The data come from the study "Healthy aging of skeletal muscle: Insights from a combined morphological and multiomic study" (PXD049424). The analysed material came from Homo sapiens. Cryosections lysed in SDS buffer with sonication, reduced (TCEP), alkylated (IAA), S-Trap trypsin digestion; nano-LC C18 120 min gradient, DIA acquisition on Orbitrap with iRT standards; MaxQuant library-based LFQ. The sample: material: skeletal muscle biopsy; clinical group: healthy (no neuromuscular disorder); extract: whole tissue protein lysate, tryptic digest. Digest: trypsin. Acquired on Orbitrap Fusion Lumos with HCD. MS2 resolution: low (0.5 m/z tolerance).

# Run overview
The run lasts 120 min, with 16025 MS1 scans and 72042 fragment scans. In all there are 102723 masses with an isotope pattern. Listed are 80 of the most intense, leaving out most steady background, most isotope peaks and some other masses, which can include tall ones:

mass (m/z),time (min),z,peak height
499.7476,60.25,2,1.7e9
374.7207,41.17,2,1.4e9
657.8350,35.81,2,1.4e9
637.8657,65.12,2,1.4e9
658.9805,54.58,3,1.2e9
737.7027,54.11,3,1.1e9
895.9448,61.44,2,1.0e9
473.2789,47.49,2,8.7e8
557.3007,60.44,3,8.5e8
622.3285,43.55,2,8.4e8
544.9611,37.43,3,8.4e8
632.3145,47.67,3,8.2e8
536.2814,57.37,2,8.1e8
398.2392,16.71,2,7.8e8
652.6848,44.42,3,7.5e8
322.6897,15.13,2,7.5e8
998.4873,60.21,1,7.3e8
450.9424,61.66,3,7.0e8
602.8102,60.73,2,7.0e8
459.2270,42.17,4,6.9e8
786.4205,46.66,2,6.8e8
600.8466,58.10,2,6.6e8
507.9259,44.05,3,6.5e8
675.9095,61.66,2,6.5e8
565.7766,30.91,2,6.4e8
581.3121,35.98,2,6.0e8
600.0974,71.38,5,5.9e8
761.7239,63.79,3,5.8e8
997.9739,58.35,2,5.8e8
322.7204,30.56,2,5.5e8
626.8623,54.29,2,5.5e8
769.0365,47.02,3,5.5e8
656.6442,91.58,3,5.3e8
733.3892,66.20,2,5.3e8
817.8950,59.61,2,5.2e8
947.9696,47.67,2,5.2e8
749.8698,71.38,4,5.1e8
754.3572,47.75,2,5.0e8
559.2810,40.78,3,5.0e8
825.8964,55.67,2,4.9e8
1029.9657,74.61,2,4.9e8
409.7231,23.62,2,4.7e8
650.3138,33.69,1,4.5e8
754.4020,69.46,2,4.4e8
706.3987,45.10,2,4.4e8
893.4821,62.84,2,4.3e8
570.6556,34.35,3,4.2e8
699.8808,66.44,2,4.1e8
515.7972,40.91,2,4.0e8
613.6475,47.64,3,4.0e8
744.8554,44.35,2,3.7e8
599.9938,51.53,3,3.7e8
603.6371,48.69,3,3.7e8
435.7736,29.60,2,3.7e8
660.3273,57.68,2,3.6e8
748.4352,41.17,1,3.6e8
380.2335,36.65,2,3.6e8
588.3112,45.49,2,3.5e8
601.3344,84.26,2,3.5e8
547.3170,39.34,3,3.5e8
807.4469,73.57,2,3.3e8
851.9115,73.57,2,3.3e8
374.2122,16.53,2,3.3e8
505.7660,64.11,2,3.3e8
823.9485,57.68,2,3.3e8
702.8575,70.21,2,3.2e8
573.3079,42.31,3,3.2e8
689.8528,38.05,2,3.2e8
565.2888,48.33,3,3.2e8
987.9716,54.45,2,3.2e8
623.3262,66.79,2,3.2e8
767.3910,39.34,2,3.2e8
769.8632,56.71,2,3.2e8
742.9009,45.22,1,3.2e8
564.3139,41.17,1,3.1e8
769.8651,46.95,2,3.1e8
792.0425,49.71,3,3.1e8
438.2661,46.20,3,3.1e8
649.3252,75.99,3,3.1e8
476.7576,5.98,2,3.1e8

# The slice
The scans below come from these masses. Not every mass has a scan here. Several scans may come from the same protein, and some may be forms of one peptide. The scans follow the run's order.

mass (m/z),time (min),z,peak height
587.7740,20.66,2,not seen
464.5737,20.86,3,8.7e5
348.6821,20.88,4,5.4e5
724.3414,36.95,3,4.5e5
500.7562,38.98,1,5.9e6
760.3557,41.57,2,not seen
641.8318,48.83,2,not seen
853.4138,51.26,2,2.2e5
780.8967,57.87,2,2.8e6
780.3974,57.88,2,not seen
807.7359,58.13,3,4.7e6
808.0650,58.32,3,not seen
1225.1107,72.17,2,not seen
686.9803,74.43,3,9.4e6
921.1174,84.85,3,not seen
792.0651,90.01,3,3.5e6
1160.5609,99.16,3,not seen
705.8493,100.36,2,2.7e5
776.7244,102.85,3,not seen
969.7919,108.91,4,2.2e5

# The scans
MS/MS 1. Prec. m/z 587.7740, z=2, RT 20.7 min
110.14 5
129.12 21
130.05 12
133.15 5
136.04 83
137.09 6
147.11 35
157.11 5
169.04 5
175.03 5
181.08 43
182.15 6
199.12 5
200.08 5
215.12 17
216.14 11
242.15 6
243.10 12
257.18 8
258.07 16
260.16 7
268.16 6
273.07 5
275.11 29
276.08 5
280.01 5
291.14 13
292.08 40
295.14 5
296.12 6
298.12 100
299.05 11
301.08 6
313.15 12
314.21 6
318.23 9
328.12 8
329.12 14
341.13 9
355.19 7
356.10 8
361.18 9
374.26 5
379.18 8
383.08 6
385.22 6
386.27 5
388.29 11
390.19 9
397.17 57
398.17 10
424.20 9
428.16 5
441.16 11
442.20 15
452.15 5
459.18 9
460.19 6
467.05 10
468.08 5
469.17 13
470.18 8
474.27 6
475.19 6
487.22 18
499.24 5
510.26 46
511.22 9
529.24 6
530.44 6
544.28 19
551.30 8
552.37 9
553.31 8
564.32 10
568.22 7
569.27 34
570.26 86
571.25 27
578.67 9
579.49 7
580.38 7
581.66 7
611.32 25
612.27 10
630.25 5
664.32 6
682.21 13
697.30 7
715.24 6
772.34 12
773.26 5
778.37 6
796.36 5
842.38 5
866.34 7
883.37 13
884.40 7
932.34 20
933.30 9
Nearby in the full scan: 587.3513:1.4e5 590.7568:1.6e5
Labelled peaks: 147.11 (y1) | 298.12 (y2) | 397.17 (y3) | 510.26 (y4) | 611.32 (y5) | 682.21 (y6) | 796.36 (y7) | 883.37 (y8) | 442.20 (y8^2) | 292.08 (b2) | 564.32 (b5) | 129.12 (y1-H2O) | 664.32 (y6-H2O) | 866.34 (y8-NH3) | 275.11 (b2-NH3) | 361.18 (b3-H2O) | 475.19 (b4-H2O) | 578.67 (precursor-H2O^2) | 398.17 (y3 M+1) | 511.22 (y4 M+1) | 612.27 (y5 M+1) | 884.40 (y8 M+1)
Proposed sequence: YQSNATLVC(+47.98)K - 0.90
From: Titin (TTN, Q8WZ42)

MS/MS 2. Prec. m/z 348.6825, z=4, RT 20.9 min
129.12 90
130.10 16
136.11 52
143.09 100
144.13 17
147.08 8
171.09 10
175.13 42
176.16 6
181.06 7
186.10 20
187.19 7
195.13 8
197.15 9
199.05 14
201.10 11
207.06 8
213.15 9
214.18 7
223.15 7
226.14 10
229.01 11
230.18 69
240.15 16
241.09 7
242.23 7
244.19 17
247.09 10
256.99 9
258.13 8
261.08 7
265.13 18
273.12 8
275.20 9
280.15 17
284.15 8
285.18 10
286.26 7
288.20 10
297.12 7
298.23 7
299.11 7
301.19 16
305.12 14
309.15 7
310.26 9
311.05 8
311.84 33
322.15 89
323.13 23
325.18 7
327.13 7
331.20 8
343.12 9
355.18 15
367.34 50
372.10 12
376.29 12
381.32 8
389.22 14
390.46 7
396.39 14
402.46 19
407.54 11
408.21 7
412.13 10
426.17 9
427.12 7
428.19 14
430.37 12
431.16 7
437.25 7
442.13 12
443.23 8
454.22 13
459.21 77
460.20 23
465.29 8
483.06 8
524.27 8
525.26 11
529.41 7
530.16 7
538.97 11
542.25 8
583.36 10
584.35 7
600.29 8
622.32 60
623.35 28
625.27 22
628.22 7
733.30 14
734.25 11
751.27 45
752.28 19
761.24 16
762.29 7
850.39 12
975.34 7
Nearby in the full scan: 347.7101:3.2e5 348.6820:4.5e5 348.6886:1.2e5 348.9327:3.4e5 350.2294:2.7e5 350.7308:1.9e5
Labelled peaks: 175.13 (y1) | 322.15 (y2) | 459.21 (y3) | 230.18 (y3^2) | 622.32 (y4) | 311.84 (y4^2) | 751.27 (y5) | 376.29 (y5^2) | 850.39 (y6) | 426.17 (y6^2) | 171.09 (b2) | 299.11 (b3) | 428.19 (b4) | 542.25 (b5) | 305.12 (y2-NH3) | 367.34 (y5-H2O^2) | 524.27 (b5-H2O) | 600.29 (b10-H2O^2) | 143.09 (a2) | 136.11 (Y immonium) | 460.20 (y3 M+1) | 752.28 (y5 M+1)
Proposed sequence: GLKENVEYHFR - 0.99
From: Titin (TTN, Q8WZ42)

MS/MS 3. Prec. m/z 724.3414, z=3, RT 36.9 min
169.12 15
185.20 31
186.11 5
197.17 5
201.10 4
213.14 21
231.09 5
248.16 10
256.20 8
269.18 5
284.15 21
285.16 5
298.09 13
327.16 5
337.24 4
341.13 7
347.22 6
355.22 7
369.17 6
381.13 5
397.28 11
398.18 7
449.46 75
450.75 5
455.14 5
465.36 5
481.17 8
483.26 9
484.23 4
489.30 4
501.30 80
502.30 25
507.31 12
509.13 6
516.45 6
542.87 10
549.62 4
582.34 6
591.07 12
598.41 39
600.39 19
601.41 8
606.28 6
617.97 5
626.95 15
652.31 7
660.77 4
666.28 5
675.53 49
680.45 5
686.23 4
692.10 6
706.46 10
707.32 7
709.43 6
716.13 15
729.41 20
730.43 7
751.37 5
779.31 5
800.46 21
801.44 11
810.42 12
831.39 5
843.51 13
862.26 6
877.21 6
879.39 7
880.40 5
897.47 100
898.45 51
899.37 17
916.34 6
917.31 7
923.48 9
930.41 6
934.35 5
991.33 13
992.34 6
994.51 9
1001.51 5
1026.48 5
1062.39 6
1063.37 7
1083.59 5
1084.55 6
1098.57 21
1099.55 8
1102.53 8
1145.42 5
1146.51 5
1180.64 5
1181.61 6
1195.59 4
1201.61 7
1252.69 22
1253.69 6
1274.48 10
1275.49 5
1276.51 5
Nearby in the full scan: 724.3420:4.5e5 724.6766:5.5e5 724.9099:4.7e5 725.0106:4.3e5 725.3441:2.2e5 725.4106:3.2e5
Labelled peaks: 347.22 (y3) | 501.30 (y5) | 600.39 (y6) | 729.41 (y7) | 800.46 (y8) | 897.47 (y9) | 449.46 (y9^2) | 1026.48 (y10) | 1083.59 (y11) | 1180.64 (y12) | 591.07 (y12^2) | 213.14 (b2) | 284.15 (b3) | 934.35 (b7) | 991.33 (b8) | 1145.42 (b10) | 1274.48 (b11) | 483.26 (y5-H2O) | 916.34 (b7-H2O) | 917.31 (b7-NH3) | 185.20 (a2) | 256.20 (a3) | 502.30 (y5 M+1) | 601.41 (y6 M+1) | 730.43 (y7 M+1) | 801.44 (y8 M+1) | 898.45 (y9 M+1) | 992.34 (b8 M+1) | 1275.49 (b11 M+1)
Proposed sequence: VLAC(+305.07)NAGGPGEPAEVPGTVK - 0.85
From: Titin (TTN, Q8WZ42)

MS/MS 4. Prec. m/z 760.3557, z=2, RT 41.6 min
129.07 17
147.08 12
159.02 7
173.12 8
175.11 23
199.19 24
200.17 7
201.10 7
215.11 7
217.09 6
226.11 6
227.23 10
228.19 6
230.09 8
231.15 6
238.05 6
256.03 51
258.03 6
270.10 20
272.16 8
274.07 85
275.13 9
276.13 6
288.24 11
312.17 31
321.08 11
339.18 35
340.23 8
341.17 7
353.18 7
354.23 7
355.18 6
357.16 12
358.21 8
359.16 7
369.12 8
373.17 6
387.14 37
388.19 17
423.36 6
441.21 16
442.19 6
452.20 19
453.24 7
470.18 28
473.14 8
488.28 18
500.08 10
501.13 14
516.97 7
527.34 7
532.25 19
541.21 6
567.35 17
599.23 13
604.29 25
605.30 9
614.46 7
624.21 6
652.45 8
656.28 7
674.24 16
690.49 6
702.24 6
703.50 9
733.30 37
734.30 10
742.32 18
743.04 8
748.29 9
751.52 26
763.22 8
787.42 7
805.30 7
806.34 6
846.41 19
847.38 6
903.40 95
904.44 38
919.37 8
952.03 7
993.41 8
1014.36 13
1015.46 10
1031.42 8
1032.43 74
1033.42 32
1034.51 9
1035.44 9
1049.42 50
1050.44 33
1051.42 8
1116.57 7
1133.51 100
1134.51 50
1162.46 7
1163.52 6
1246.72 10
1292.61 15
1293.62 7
Labelled peaks: 175.11 (y1) | 312.17 (y2) | 441.21 (y3) | 604.29 (y4) | 733.30 (y5) | 846.41 (y6) | 903.40 (y7) | 452.20 (y7^2) | 1032.43 (y8) | 1133.51 (y9) | 567.35 (y9^2) | 1246.72 (y10) | 652.45 (y11^2) | 217.09 (b2) | 274.07 (b3) | 387.14 (b4) | 488.28 (b5) | 674.24 (b7) | 787.42 (b8) | 1014.36 (y8-H2O) | 1116.57 (y9-NH3) | 199.19 (b2-H2O) | 256.03 (b3-H2O) | 369.12 (b4-H2O) | 470.18 (b5-H2O) | 599.23 (b6-H2O) | 656.28 (b7-H2O) | 751.52 (precursor-H2O^2) | 442.19 (y3 M+1) | 605.30 (y4 M+1) | 734.30 (y5 M+1) | 847.38 (y6 M+1) | 904.44 (y7 M+1) | 1033.42 (y8 M+1) | 1134.51 (y9 M+1)
Proposed sequence: (+27.99)-STGLTEGLEYEHR - 0.85
From: Titin (TTN, Q8WZ42)

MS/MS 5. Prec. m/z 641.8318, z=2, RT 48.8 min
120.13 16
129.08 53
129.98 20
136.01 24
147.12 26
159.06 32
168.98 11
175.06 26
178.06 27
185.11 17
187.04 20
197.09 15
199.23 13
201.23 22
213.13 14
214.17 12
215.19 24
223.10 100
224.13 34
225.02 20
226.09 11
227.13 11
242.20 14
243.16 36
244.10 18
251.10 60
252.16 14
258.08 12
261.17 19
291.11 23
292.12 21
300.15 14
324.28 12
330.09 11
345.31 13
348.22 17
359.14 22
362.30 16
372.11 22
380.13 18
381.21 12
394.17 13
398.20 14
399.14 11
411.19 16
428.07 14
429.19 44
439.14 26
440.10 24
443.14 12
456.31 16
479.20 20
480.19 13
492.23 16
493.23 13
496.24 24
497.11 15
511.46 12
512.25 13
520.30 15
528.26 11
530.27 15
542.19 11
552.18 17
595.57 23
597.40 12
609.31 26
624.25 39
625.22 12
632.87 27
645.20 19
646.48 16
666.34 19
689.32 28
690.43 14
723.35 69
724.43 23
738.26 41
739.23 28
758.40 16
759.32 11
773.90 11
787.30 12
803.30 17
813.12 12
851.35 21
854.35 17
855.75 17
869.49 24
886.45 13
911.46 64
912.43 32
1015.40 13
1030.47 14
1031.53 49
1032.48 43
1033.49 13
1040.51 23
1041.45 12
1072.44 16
Labelled peaks: 175.06 (y1) | 359.14 (y3) | 496.24 (y4) | 666.34 (y6) | 723.35 (y7) | 362.30 (y7^2) | 854.35 (y8) | 911.46 (y9) | 456.31 (y9^2) | 1040.51 (y10) | 129.98 (b1) | 243.16 (b2) | 372.11 (b3) | 429.19 (b4) | 787.30 (b8) | 479.20 (y4-NH3) | 411.19 (b4-H2O) | 542.19 (b5-H2O) | 215.19 (a2) | 632.87 (precursor-H2O^2) | 724.43 (y7 M+1) | 912.43 (y9 M+1) | 1041.45 (y10 M+1)
Proposed sequence: (+27.99)-TLEGMGAVHALR - 0.85 or T(+27.99)LEGMGAVHALR - 0.05
From: Titin (TTN, Q8WZ42)

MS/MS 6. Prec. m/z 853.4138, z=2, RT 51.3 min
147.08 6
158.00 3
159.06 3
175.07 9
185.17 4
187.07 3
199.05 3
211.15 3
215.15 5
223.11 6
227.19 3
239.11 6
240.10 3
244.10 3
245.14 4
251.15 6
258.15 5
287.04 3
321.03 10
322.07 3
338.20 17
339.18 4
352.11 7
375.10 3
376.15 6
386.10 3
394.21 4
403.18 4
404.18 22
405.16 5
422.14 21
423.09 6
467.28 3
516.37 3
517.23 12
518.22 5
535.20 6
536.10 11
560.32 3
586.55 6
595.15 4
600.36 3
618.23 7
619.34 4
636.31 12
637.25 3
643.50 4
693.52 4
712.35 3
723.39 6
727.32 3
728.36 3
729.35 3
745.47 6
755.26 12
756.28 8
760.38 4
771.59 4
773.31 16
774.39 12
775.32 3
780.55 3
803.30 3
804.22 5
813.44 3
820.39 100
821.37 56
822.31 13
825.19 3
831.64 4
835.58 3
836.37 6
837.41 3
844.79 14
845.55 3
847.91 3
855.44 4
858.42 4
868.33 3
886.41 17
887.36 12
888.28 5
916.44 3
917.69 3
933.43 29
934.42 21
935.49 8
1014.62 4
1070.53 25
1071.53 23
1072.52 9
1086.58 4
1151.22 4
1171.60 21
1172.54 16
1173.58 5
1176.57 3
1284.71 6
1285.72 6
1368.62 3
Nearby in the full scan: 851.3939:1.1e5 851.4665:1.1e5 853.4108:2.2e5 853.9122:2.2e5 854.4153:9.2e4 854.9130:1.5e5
Labelled peaks: 175.07 (y1) | 338.20 (y2) | 723.39 (y6) | 820.39 (y7) | 933.43 (y8) | 1070.53 (y9) | 536.10 (y9^2) | 1171.60 (y10) | 1284.71 (y11) | 158.00 (b1) | 321.03 (b2) | 422.14 (b3) | 535.20 (b4) | 636.31 (b5) | 773.31 (b6) | 886.41 (b7) | 1368.62 (b12) | 916.44 (y8-NH3) | 404.18 (b3-H2O) | 517.23 (b4-H2O) | 618.23 (b5-H2O) | 755.26 (b6-H2O) | 868.33 (b7-H2O) | 394.21 (a3) | 858.42 (a7) | 423.09 (b3 M+1) | 637.25 (b5 M+1) | 756.28 (b6-H2O M+1) | 821.37 (y7 M+1) | 887.36 (b7 M+1) | 934.42 (y8 M+1) | 1172.54 (y10 M+1) | 1285.72 (y11 M+1)
Proposed sequence: (+27.99)-EYTLTHLPQGAEYR - 0.90
From: Titin (TTN, Q8WZ42)

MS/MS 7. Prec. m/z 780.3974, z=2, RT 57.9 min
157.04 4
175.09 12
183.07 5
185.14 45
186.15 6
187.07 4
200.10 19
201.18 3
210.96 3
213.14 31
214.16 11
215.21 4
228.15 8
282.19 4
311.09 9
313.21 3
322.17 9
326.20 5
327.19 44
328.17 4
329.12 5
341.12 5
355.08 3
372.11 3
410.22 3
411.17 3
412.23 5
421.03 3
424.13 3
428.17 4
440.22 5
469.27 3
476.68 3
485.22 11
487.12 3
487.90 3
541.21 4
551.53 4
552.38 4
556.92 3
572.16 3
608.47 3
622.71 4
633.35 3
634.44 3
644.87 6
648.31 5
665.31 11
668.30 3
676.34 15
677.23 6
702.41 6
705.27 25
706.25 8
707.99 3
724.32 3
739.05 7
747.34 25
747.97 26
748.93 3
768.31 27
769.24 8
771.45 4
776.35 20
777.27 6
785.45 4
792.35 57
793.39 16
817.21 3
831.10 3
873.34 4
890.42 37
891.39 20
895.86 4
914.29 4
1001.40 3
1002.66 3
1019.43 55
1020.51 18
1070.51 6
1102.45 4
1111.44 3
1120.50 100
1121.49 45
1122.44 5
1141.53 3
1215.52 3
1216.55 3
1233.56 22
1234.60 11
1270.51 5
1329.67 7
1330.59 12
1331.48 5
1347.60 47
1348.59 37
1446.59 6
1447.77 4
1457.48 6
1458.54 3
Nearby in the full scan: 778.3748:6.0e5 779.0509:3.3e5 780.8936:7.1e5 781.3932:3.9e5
Labelled peaks: 175.09 (y1) | 322.17 (y2) | 485.22 (y3) | 648.31 (y4) | 705.27 (y5) | 776.35 (y6) | 890.42 (y7) | 1019.43 (y8) | 1120.50 (y9) | 1233.56 (y10) | 1347.60 (y11) | 1446.59 (y12) | 213.14 (b2) | 327.19 (b3) | 440.22 (b4) | 541.21 (b5) | 157.04 (y1-H2O) | 873.34 (y7-NH3) | 1001.40 (y8-H2O) | 1102.45 (y9-H2O) | 1215.52 (y10-H2O) | 1329.67 (y11-H2O) | 1330.59 (y11-NH3) | 665.31 (y11-H2O^2) | 185.14 (a2) | 412.23 (a4) | 706.25 (y5 M+1) | 777.27 (y6 M+1) | 891.39 (y7 M+1) | 1020.51 (y8 M+1) | 1121.49 (y9 M+1) | 1234.60 (y10 M+1) | 1331.48 (y11-NH3 M+1) | 1348.59 (y11 M+1) | 1447.77 (y12 M+1)
Proposed sequence: IVNLTENAGYYFR - 0.99
From: Titin (TTN, Q8WZ42)

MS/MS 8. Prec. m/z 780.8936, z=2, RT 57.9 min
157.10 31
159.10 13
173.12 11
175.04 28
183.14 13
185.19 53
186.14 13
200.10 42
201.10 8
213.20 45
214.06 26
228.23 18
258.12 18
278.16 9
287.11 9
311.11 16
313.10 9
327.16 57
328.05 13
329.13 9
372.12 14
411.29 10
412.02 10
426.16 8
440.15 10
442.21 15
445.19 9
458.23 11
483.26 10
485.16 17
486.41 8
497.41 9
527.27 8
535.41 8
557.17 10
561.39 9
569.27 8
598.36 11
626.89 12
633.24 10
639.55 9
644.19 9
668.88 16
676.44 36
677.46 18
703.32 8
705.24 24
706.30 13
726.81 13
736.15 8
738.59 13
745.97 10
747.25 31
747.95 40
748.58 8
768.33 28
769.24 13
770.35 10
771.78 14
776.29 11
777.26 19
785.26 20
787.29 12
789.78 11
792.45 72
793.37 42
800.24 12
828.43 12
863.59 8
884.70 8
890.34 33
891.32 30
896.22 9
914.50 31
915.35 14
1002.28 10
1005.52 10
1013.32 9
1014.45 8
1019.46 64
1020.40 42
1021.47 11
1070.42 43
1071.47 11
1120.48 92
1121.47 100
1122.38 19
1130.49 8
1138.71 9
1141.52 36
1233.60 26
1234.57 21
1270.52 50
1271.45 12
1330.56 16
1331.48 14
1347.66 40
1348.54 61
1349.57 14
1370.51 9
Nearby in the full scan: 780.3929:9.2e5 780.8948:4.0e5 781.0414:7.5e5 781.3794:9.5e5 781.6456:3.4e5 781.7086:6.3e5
Labelled peaks: 175.04 (y1) | 485.16 (y3) | 705.24 (y5) | 776.29 (y6) | 891.32 (y7) | 1020.40 (y8) | 1121.47 (y9) | 561.39 (y9^2) | 1234.57 (y10) | 1348.54 (y11) | 213.20 (b2) | 327.16 (b3) | 440.15 (b4) | 157.10 (y1-H2O) | 1330.56 (y11-H2O) | 768.33 (b7-NH3) | 185.19 (a2) | 828.43 (a8) | 771.78 (precursor-H2O^2) | 706.30 (y5 M+1) | 769.24 (b7-NH3 M+1) | 1021.47 (y8 M+1) | 1122.38 (y9 M+1) | 1331.48 (y11-H2O M+1) | 1349.57 (y11 M+1)
Proposed sequence: IVNLTEN(+0.98)AGYYFR - 0.40 or IVNLTENAGYYFR with an M+1 precursor - 0.20 or IVN(+0.98)LTENAGYYFR - 0.20
From: Titin (TTN, Q8WZ42)

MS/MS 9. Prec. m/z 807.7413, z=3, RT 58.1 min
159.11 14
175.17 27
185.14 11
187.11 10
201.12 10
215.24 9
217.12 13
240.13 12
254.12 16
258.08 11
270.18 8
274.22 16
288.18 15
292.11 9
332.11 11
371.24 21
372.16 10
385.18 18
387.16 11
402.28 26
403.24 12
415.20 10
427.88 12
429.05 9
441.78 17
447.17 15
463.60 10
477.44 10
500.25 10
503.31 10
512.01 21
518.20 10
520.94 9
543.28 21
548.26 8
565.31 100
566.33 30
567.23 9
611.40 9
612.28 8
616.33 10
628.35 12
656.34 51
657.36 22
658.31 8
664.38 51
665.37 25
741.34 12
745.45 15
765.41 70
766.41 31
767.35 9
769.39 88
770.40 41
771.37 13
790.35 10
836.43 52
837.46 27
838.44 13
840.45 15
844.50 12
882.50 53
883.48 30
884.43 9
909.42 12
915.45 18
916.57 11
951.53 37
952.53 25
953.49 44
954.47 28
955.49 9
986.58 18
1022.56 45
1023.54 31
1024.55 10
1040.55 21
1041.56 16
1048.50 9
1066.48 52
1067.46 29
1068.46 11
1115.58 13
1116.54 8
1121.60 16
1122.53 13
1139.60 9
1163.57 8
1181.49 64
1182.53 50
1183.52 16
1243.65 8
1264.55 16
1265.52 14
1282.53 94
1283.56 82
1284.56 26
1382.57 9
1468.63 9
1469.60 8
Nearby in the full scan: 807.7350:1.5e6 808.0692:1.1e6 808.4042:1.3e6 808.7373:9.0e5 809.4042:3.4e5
Labelled peaks: 175.17 (y1) | 274.22 (y2) | 402.28 (y3) | 565.31 (y4) | 664.38 (y5) | 765.41 (y6) | 836.43 (y7) | 951.53 (y8) | 1066.48 (y9) | 1181.49 (y10) | 1282.53 (y11) | 1468.63 (y13) | 415.20 (b4) | 543.28 (b5) | 656.34 (b6) | 769.39 (b7) | 882.50 (b8) | 441.78 (b8^2) | 953.49 (b9) | 477.44 (b9^2) | 1040.55 (b10) | 520.94 (b10^2) | 1139.60 (b11) | 548.26 (y4-NH3) | 1048.50 (y9-H2O) | 1163.57 (y10-H2O) | 1022.56 (b10-H2O) | 1121.60 (b11-H2O) | 387.16 (a4) | 628.35 (a6) | 385.18 (y3-NH3 or b7^2) | 566.33 (y4 M+1) | 657.36 (b6 M+1) | 665.37 (y5 M+1) | 766.41 (y6 M+1) | 837.46 (y7 M+1) | 952.53 (y8 M+1) | 954.47 (b9 M+1) | 1023.54 (b10-H2O M+1) | 1041.56 (b10 M+1) | 1067.46 (y9 M+1) | 1122.53 (b11-H2O M+1) | 1182.53 (y10 M+1) | 1283.56 (y11 M+1) | 1469.60 (y13 M+1)
Proposed sequence: GGYHQLIIASVTDDDATVYQVR - 0.99
From: Titin (TTN, Q8WZ42)

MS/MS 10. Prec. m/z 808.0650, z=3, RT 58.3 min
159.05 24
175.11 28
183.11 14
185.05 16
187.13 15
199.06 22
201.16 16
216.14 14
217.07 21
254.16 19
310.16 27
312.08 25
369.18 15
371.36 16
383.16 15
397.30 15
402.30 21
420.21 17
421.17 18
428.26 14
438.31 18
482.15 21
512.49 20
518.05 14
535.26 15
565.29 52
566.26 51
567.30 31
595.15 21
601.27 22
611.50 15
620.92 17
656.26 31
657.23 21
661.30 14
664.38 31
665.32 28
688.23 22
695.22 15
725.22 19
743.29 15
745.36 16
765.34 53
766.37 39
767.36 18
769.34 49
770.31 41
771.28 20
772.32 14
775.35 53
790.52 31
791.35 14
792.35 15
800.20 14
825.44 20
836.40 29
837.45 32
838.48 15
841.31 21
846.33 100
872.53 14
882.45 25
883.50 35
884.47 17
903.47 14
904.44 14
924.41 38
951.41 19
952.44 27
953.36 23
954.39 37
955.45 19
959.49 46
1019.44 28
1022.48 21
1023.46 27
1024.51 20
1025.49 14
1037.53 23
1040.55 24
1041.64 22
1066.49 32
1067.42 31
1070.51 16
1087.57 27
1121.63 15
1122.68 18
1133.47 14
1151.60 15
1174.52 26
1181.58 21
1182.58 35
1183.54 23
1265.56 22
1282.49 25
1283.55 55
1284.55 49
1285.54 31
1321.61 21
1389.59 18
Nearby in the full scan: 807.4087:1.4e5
Labelled peaks: 175.11 (y1) | 402.30 (y3) | 565.29 (y4) | 664.38 (y5) | 765.34 (y6) | 383.16 (y6^2) | 836.40 (y7) | 951.41 (y8) | 1066.49 (y9) | 1181.58 (y10) | 1282.49 (y11) | 883.50 (y16^2) | 1182.58 (y21^2) | 656.26 (b6) | 769.34 (b7) | 882.45 (b8) | 1040.55 (b10) | 620.92 (b12^2) | 1265.56 (y11-NH3) | 1022.48 (b10-H2O) | 1023.46 (b10-NH3) | 1024.51 (b10-NH3 M+1)
Proposed sequence: GGYHQLIIASVTDDDATVYQVR with an M+1 precursor - 0.45 or GGYHQ(+0.98)LIIASVTDDDATVYQVR - 0.10 or GGYHQLIIASVTDDDATVYQ(+0.98)VR - 0.10
From: Titin (TTN, Q8WZ42), if the peptide is right

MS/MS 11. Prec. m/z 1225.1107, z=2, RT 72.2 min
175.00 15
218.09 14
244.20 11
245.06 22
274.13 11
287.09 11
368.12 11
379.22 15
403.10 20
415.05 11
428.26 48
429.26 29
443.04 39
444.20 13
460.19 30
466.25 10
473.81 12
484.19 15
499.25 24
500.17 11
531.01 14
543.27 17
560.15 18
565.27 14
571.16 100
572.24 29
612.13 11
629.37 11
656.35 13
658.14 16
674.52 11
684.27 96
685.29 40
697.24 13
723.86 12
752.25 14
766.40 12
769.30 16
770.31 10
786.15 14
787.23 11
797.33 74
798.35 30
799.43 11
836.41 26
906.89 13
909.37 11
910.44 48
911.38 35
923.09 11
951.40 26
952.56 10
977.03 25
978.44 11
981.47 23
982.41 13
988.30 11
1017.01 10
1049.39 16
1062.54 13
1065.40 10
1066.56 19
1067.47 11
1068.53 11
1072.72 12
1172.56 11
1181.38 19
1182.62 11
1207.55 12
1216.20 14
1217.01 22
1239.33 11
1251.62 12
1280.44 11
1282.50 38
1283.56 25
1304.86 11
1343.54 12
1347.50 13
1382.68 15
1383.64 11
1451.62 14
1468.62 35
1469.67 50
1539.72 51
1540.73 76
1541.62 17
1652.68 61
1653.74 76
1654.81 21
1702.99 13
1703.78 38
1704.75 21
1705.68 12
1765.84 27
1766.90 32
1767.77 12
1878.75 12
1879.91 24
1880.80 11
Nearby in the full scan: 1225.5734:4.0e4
Against scan 9, the neutral mass is about 28.00 Da heavier. Recurring here: scan 9's y2, y4, y7, y8, y9, y10, y11 and y13. Moved by the same mass: that scan's b4 to 443.04, b5 to 571.16, b6 to 684.27, b7 to 797.33, b8 to 910.44.
Labelled peaks: 175.00 (y1) | 274.13 (y2) | 565.27 (y4) | 836.41 (y7) | 951.40 (y8) | 1066.56 (y9) | 1181.38 (y10) | 1282.50 (y11) | 1468.62 (y13) | 1539.72 (y14) | 1652.68 (y15) | 1765.84 (y16) | 1072.72 (y19^2) | 443.04 (b4) | 571.16 (b5) | 684.27 (b6) | 797.33 (b7) | 910.44 (b8) | 981.47 (b9) | 1068.53 (b10) | 1049.39 (y9-NH3) | 1451.62 (y13-NH3) | 1251.62 (b12-NH3) | 415.05 (a4) | 543.27 (a5) | 656.35 (a6) | 769.30 (a7) | 1216.20 (precursor-H2O^2) | 444.20 (b4 M+1) | 572.24 (b5 M+1) | 685.29 (b6 M+1) | 798.35 (b7 M+1) | 911.38 (b8 M+1) | 952.56 (y8 M+1) | 982.41 (b9 M+1) | 1067.47 (y9 M+1) | 1283.56 (y11 M+1) | 1653.74 (y15 M+1) | 1766.90 (y16 M+1)
Proposed sequence: (+27.99)-GGYHQLIIASVTDDDATVYQVR - 0.80
From: Titin (TTN, Q8WZ42), if the peptide is right

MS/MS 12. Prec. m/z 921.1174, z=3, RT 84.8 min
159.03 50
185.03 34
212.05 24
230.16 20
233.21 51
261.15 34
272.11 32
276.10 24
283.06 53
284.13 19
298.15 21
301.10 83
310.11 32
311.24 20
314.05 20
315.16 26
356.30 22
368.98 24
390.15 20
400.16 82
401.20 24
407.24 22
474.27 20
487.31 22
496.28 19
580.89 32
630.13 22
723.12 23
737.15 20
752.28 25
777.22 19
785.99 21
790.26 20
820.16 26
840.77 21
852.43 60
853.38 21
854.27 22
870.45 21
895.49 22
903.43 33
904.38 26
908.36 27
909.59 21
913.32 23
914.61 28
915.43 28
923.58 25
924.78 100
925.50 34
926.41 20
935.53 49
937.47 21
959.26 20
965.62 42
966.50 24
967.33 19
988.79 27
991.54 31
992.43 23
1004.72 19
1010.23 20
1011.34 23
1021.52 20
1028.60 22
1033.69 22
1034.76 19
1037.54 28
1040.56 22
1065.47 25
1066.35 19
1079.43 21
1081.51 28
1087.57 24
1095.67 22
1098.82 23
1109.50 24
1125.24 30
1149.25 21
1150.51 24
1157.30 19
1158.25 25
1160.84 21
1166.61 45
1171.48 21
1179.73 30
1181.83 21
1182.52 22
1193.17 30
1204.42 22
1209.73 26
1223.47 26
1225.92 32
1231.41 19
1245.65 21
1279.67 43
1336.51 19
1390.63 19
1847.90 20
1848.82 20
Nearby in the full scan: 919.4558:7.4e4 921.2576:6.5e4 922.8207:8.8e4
Labelled peaks: 276.10 (y2) | 474.27 (y4) | 852.43 (y7) | 965.62 (y8) | 1847.90 (y17) | 924.78 (y17^2) | 988.79 (y18^2) | 1081.51 (y19^2) | 1125.24 (y20^2) | 1181.83 (y21^2) | 1231.41 (y22^2) | 230.16 (b2) | 301.10 (b3) | 400.16 (b4) | 914.61 (b8) | 1179.73 (b11) | 212.05 (b2-H2O) | 283.06 (b3-H2O) | 496.28 (b5-NH3) | 159.03 (W immonium) | 401.20 (b4 M+1) | 853.38 (y7 M+1) | 966.50 (y8 M+1) | 1848.82 (y17 M+1)
Proposed sequence: (+27.99)-NSAVISWKPPADDGGSWITNYVVEK - 0.80 or NS(+27.99)AVISWKPPADDGGSWITNYVVEK - 0.05
From: Titin (TTN, Q8WZ42)

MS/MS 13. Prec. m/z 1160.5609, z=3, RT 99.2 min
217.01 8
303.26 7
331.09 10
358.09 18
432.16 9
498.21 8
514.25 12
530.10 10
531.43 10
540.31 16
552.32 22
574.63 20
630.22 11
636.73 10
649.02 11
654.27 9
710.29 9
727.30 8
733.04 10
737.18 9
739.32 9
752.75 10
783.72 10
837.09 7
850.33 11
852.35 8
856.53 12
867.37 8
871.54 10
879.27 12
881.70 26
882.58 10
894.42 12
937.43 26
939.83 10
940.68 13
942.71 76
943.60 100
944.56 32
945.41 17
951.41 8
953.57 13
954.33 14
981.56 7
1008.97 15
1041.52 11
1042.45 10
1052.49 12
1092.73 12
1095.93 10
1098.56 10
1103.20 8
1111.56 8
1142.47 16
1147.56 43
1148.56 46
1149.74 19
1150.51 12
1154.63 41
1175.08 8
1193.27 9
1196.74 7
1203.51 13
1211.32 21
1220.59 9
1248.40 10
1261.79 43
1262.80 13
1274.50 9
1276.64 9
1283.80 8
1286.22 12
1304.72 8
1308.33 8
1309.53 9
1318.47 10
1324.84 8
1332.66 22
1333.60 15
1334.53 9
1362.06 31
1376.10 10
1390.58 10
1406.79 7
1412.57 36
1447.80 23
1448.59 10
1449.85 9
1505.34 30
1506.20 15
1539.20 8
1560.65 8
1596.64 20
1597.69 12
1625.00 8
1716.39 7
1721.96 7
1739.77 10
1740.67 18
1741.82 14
Labelled peaks: 303.26 (y2) | 432.16 (y3) | 630.22 (y5) | 850.33 (y7) | 937.43 (y8) | 1147.56 (y10) | 1332.66 (y13) | 1560.65 (y15) | 894.42 (y17^2) | 942.71 (y18^2) | 1211.32 (y22^2) | 1261.79 (y23^2) | 1362.06 (y25^2) | 1412.57 (y26^2) | 1505.34 (y28^2) | 358.09 (b3) | 1596.64 (b14) | 1103.20 (b20^2) | 514.25 (y4-NH3) | 1041.52 (b10-H2O) | 951.41 (b17-H2O^2) | 1447.80 (y27^2 or y14) | 1042.45 (b10-H2O M+1) | 1333.60 (y13 M+1) | 1597.69 (b14 M+1)
Proposed sequence: IDEIDATSITISWEPPELDGGAPLSGYVVEQR plus a sodium ion in place of a proton (+21.982 Da), site not determined - 0.90
From: Titin (TTN, Q8WZ42)

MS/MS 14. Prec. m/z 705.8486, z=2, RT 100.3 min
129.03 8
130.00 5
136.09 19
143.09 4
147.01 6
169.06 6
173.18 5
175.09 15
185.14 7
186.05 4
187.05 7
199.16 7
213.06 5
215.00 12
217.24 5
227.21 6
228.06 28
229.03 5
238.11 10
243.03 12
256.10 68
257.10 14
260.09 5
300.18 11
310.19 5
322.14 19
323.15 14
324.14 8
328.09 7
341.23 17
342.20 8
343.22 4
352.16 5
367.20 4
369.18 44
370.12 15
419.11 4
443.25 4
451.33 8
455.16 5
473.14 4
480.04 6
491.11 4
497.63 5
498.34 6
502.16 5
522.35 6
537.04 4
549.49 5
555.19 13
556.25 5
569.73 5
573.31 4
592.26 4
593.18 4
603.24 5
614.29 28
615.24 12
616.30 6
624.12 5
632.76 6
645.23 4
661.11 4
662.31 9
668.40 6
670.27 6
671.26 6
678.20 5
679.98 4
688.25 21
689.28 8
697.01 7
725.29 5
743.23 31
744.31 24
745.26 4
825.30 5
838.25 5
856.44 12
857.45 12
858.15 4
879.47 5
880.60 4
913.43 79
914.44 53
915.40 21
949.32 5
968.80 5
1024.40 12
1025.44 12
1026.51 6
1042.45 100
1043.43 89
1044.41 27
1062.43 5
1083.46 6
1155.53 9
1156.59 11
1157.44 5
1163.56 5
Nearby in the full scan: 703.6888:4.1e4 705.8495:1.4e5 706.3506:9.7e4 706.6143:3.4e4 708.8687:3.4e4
Labelled peaks: 175.09 (y1) | 322.14 (y2) | 451.33 (y3) | 614.29 (y4) | 743.23 (y5) | 856.44 (y6) | 913.43 (y7) | 1042.45 (y8) | 1155.53 (y9) | 143.09 (b1) | 256.10 (b2) | 369.18 (b3) | 498.34 (b4) | 555.19 (b5) | 668.40 (b6) | 725.29 (y5-H2O) | 1024.40 (y8-H2O) | 238.11 (b2-H2O) | 352.16 (b3-NH3) | 228.06 (a2) | 341.23 (a3) | 136.09 (Y immonium) | 370.12 (b3 M+1) | 556.25 (b5 M+1) | 615.24 (y4 M+1) | 914.44 (y7 M+1)
Proposed sequence: (+27.99)-NLIEGLEYEFR - 0.85
From: Titin (TTN, Q8WZ42)

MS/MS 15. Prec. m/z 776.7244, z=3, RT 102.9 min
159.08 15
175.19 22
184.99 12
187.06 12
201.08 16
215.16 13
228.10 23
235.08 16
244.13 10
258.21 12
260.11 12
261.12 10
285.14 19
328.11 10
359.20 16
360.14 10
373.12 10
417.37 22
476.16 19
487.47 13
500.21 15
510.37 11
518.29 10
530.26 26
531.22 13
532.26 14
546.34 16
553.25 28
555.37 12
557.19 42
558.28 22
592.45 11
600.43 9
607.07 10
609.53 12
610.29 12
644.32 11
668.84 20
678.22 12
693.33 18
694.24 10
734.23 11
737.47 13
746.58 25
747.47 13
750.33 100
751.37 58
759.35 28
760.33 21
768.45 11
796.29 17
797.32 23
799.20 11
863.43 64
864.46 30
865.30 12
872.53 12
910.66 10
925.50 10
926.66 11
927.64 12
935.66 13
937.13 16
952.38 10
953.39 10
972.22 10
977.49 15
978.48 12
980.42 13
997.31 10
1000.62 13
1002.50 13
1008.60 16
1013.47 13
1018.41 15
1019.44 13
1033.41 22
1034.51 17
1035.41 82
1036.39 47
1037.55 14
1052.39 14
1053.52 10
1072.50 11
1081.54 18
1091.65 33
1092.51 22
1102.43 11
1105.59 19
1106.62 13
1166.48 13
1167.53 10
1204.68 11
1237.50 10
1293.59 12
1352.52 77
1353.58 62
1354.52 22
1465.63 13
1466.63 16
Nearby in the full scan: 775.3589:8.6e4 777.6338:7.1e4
Labelled peaks: 175.19 (y1) | 530.26 (y4) | 693.33 (y5) | 750.33 (y6) | 863.43 (y7) | 1091.65 (y9) | 557.19 (b4) | 1052.39 (b9) | 555.37 (b10^2) | 1166.48 (b11) | 1237.50 (b12) | 1352.52 (b13) | 1465.63 (b14) | 1013.47 (b19^2) | 1035.41 (b9-NH3) | 187.06 (a2) | 373.12 (a3) | 546.34 (b10-H2O^2 or y9^2) | 610.29 (y11^2 or b12-H2O^2) | 159.08 (W immonium) | 694.24 (y5 M+1) | 864.46 (y7 M+1) | 1036.39 (b9-NH3 M+1) | 1053.52 (b9 M+1) | 1092.51 (y9 M+1) | 1167.53 (b11 M+1) | 1353.58 (b13 M+1)
Proposed sequence: (+27.99)-VSWRPPADDGGADILGYILER - 0.40 or VS(+27.99)WRPPADDGGADILGYILER - 0.05
From: Titin (TTN, Q8WZ42), if the peptide is right

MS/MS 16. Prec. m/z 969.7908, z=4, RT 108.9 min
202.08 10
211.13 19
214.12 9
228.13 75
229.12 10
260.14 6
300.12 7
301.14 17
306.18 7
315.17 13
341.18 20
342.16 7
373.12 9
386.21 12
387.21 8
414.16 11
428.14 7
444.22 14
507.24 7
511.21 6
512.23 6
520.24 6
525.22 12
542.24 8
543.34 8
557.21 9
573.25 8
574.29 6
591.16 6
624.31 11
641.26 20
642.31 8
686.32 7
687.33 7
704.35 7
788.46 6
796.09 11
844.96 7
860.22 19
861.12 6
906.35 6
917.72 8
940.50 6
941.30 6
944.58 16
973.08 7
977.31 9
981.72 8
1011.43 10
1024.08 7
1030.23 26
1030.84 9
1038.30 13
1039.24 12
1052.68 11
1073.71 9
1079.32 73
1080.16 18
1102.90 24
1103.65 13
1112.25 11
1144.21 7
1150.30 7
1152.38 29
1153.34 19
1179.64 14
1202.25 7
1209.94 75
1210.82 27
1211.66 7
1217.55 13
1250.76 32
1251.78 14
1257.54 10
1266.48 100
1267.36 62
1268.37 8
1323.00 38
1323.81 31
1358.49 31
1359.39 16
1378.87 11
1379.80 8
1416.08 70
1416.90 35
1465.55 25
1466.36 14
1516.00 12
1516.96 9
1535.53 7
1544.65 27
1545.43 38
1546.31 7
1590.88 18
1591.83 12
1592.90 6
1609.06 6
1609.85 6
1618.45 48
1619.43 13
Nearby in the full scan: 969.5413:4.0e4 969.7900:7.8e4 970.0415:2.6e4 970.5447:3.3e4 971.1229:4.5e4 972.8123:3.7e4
Labelled peaks: 260.14 (y2) | 373.12 (y3) | 444.22 (y4) | 573.25 (y5) | 686.32 (y6) | 1052.68 (y10) | 1250.76 (y12) | 1378.87 (y13) | 1590.88 (y15) | 796.09 (y15^2) | 860.22 (y16^2) | 917.72 (y17^2) | 981.72 (y18^2) | 1038.30 (y19^2) | 1102.90 (y20^2) | 1152.38 (y21^2) | 1209.94 (y22^2) | 1266.48 (y23^2) | 1323.00 (y24^2) | 1358.49 (y25^2) | 1416.08 (y26^2) | 1465.55 (y27^2) | 977.31 (y27^3) | 1516.00 (y28^2) | 1544.65 (y29^2) | 1112.25 (y31^3) | 228.13 (b2) | 341.18 (b3) | 428.14 (b4) | 542.24 (b5) | 641.26 (b6) | 788.46 (b7) | 1545.43 (b29^2) | 1030.84 (b29^3) | 211.13 (b2-NH3) | 525.22 (b5-NH3) | 624.31 (b6-NH3) | 1079.32 (b20^2 or y30^3) | 642.31 (b6 M+1) | 1251.78 (y12 M+1) | 1379.80 (y13 M+1) | 1591.83 (y15 M+1)
Proposed sequence: VQLSNVFGTVDAILDVEIQDKPDKPTGPIVIEALLK with an M+1 precursor - 0.80
From: Titin (TTN, Q8WZ42), if the peptide is right

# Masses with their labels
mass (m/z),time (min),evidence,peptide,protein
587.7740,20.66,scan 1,YQSNATLVC(+47.98)K,TTN
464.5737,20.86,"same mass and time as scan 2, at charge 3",GLKENVEYHFR,TTN
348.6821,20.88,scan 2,GLKENVEYHFR,TTN
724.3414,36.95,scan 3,VLAC(+305.07)NAGGPGEPAEVPGTVK,TTN
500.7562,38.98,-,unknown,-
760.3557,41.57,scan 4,(+27.99)-STGLTEGLEYEHR,TTN
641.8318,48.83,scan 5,(+27.99)-TLEGMGAVHALR (site uncertain),TTN
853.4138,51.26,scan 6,(+27.99)-EYTLTHLPQGAEYR,TTN
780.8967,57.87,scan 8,IVNLTEN(+0.98)AGYYFR (modification uncertain),TTN
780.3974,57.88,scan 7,IVNLTENAGYYFR,TTN
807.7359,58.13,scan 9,GGYHQLIIASVTDDDATVYQVR,TTN
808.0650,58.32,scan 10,GGYHQLIIASVTDDDATVYQVR with an M+1 precursor (only a guess),"TTN, if the peptide is right"
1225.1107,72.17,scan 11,(+27.99)-GGYHQLIIASVTDDDATVYQVR (uncertain),"TTN, if the peptide is right"
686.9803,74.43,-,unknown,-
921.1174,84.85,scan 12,(+27.99)-NSAVISWKPPADDGGSWITNYVVEK (site uncertain),TTN
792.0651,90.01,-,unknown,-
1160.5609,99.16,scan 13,IDEIDATSITISWEPPELDGGAPLSGYVVEQR + a sodium ion in place of a proton (+21.982 Da) (site open),TTN
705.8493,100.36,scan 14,(+27.99)-NLIEGLEYEFR,TTN
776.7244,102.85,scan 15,(+27.99)-VSWRPPADDGGADILGYILER (only a guess),"TTN, if the peptide is right"
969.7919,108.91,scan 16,VQLSNVFGTVDAILDVEIQDKPDKPTGPIVIEALLK with an M+1 precursor (uncertain),"TTN, if the peptide is right"

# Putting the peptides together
- Scans 1, 2, 3, 4, 5, 6, 7, 8, 9, 12, 13 and 14: 11 peptides of Titin (TTN, Q8WZ42). These scans cover residues 30768-30799, 30920-30932, 31018-31031, 31034-31053, 31218-31228, 31665-31689, 31712-31724, 31815-31825, 31868-31877, 31909-31930 and 31957-31968 of its 34350 residues. Scans 10, 11, 15 and 16 may belong here too.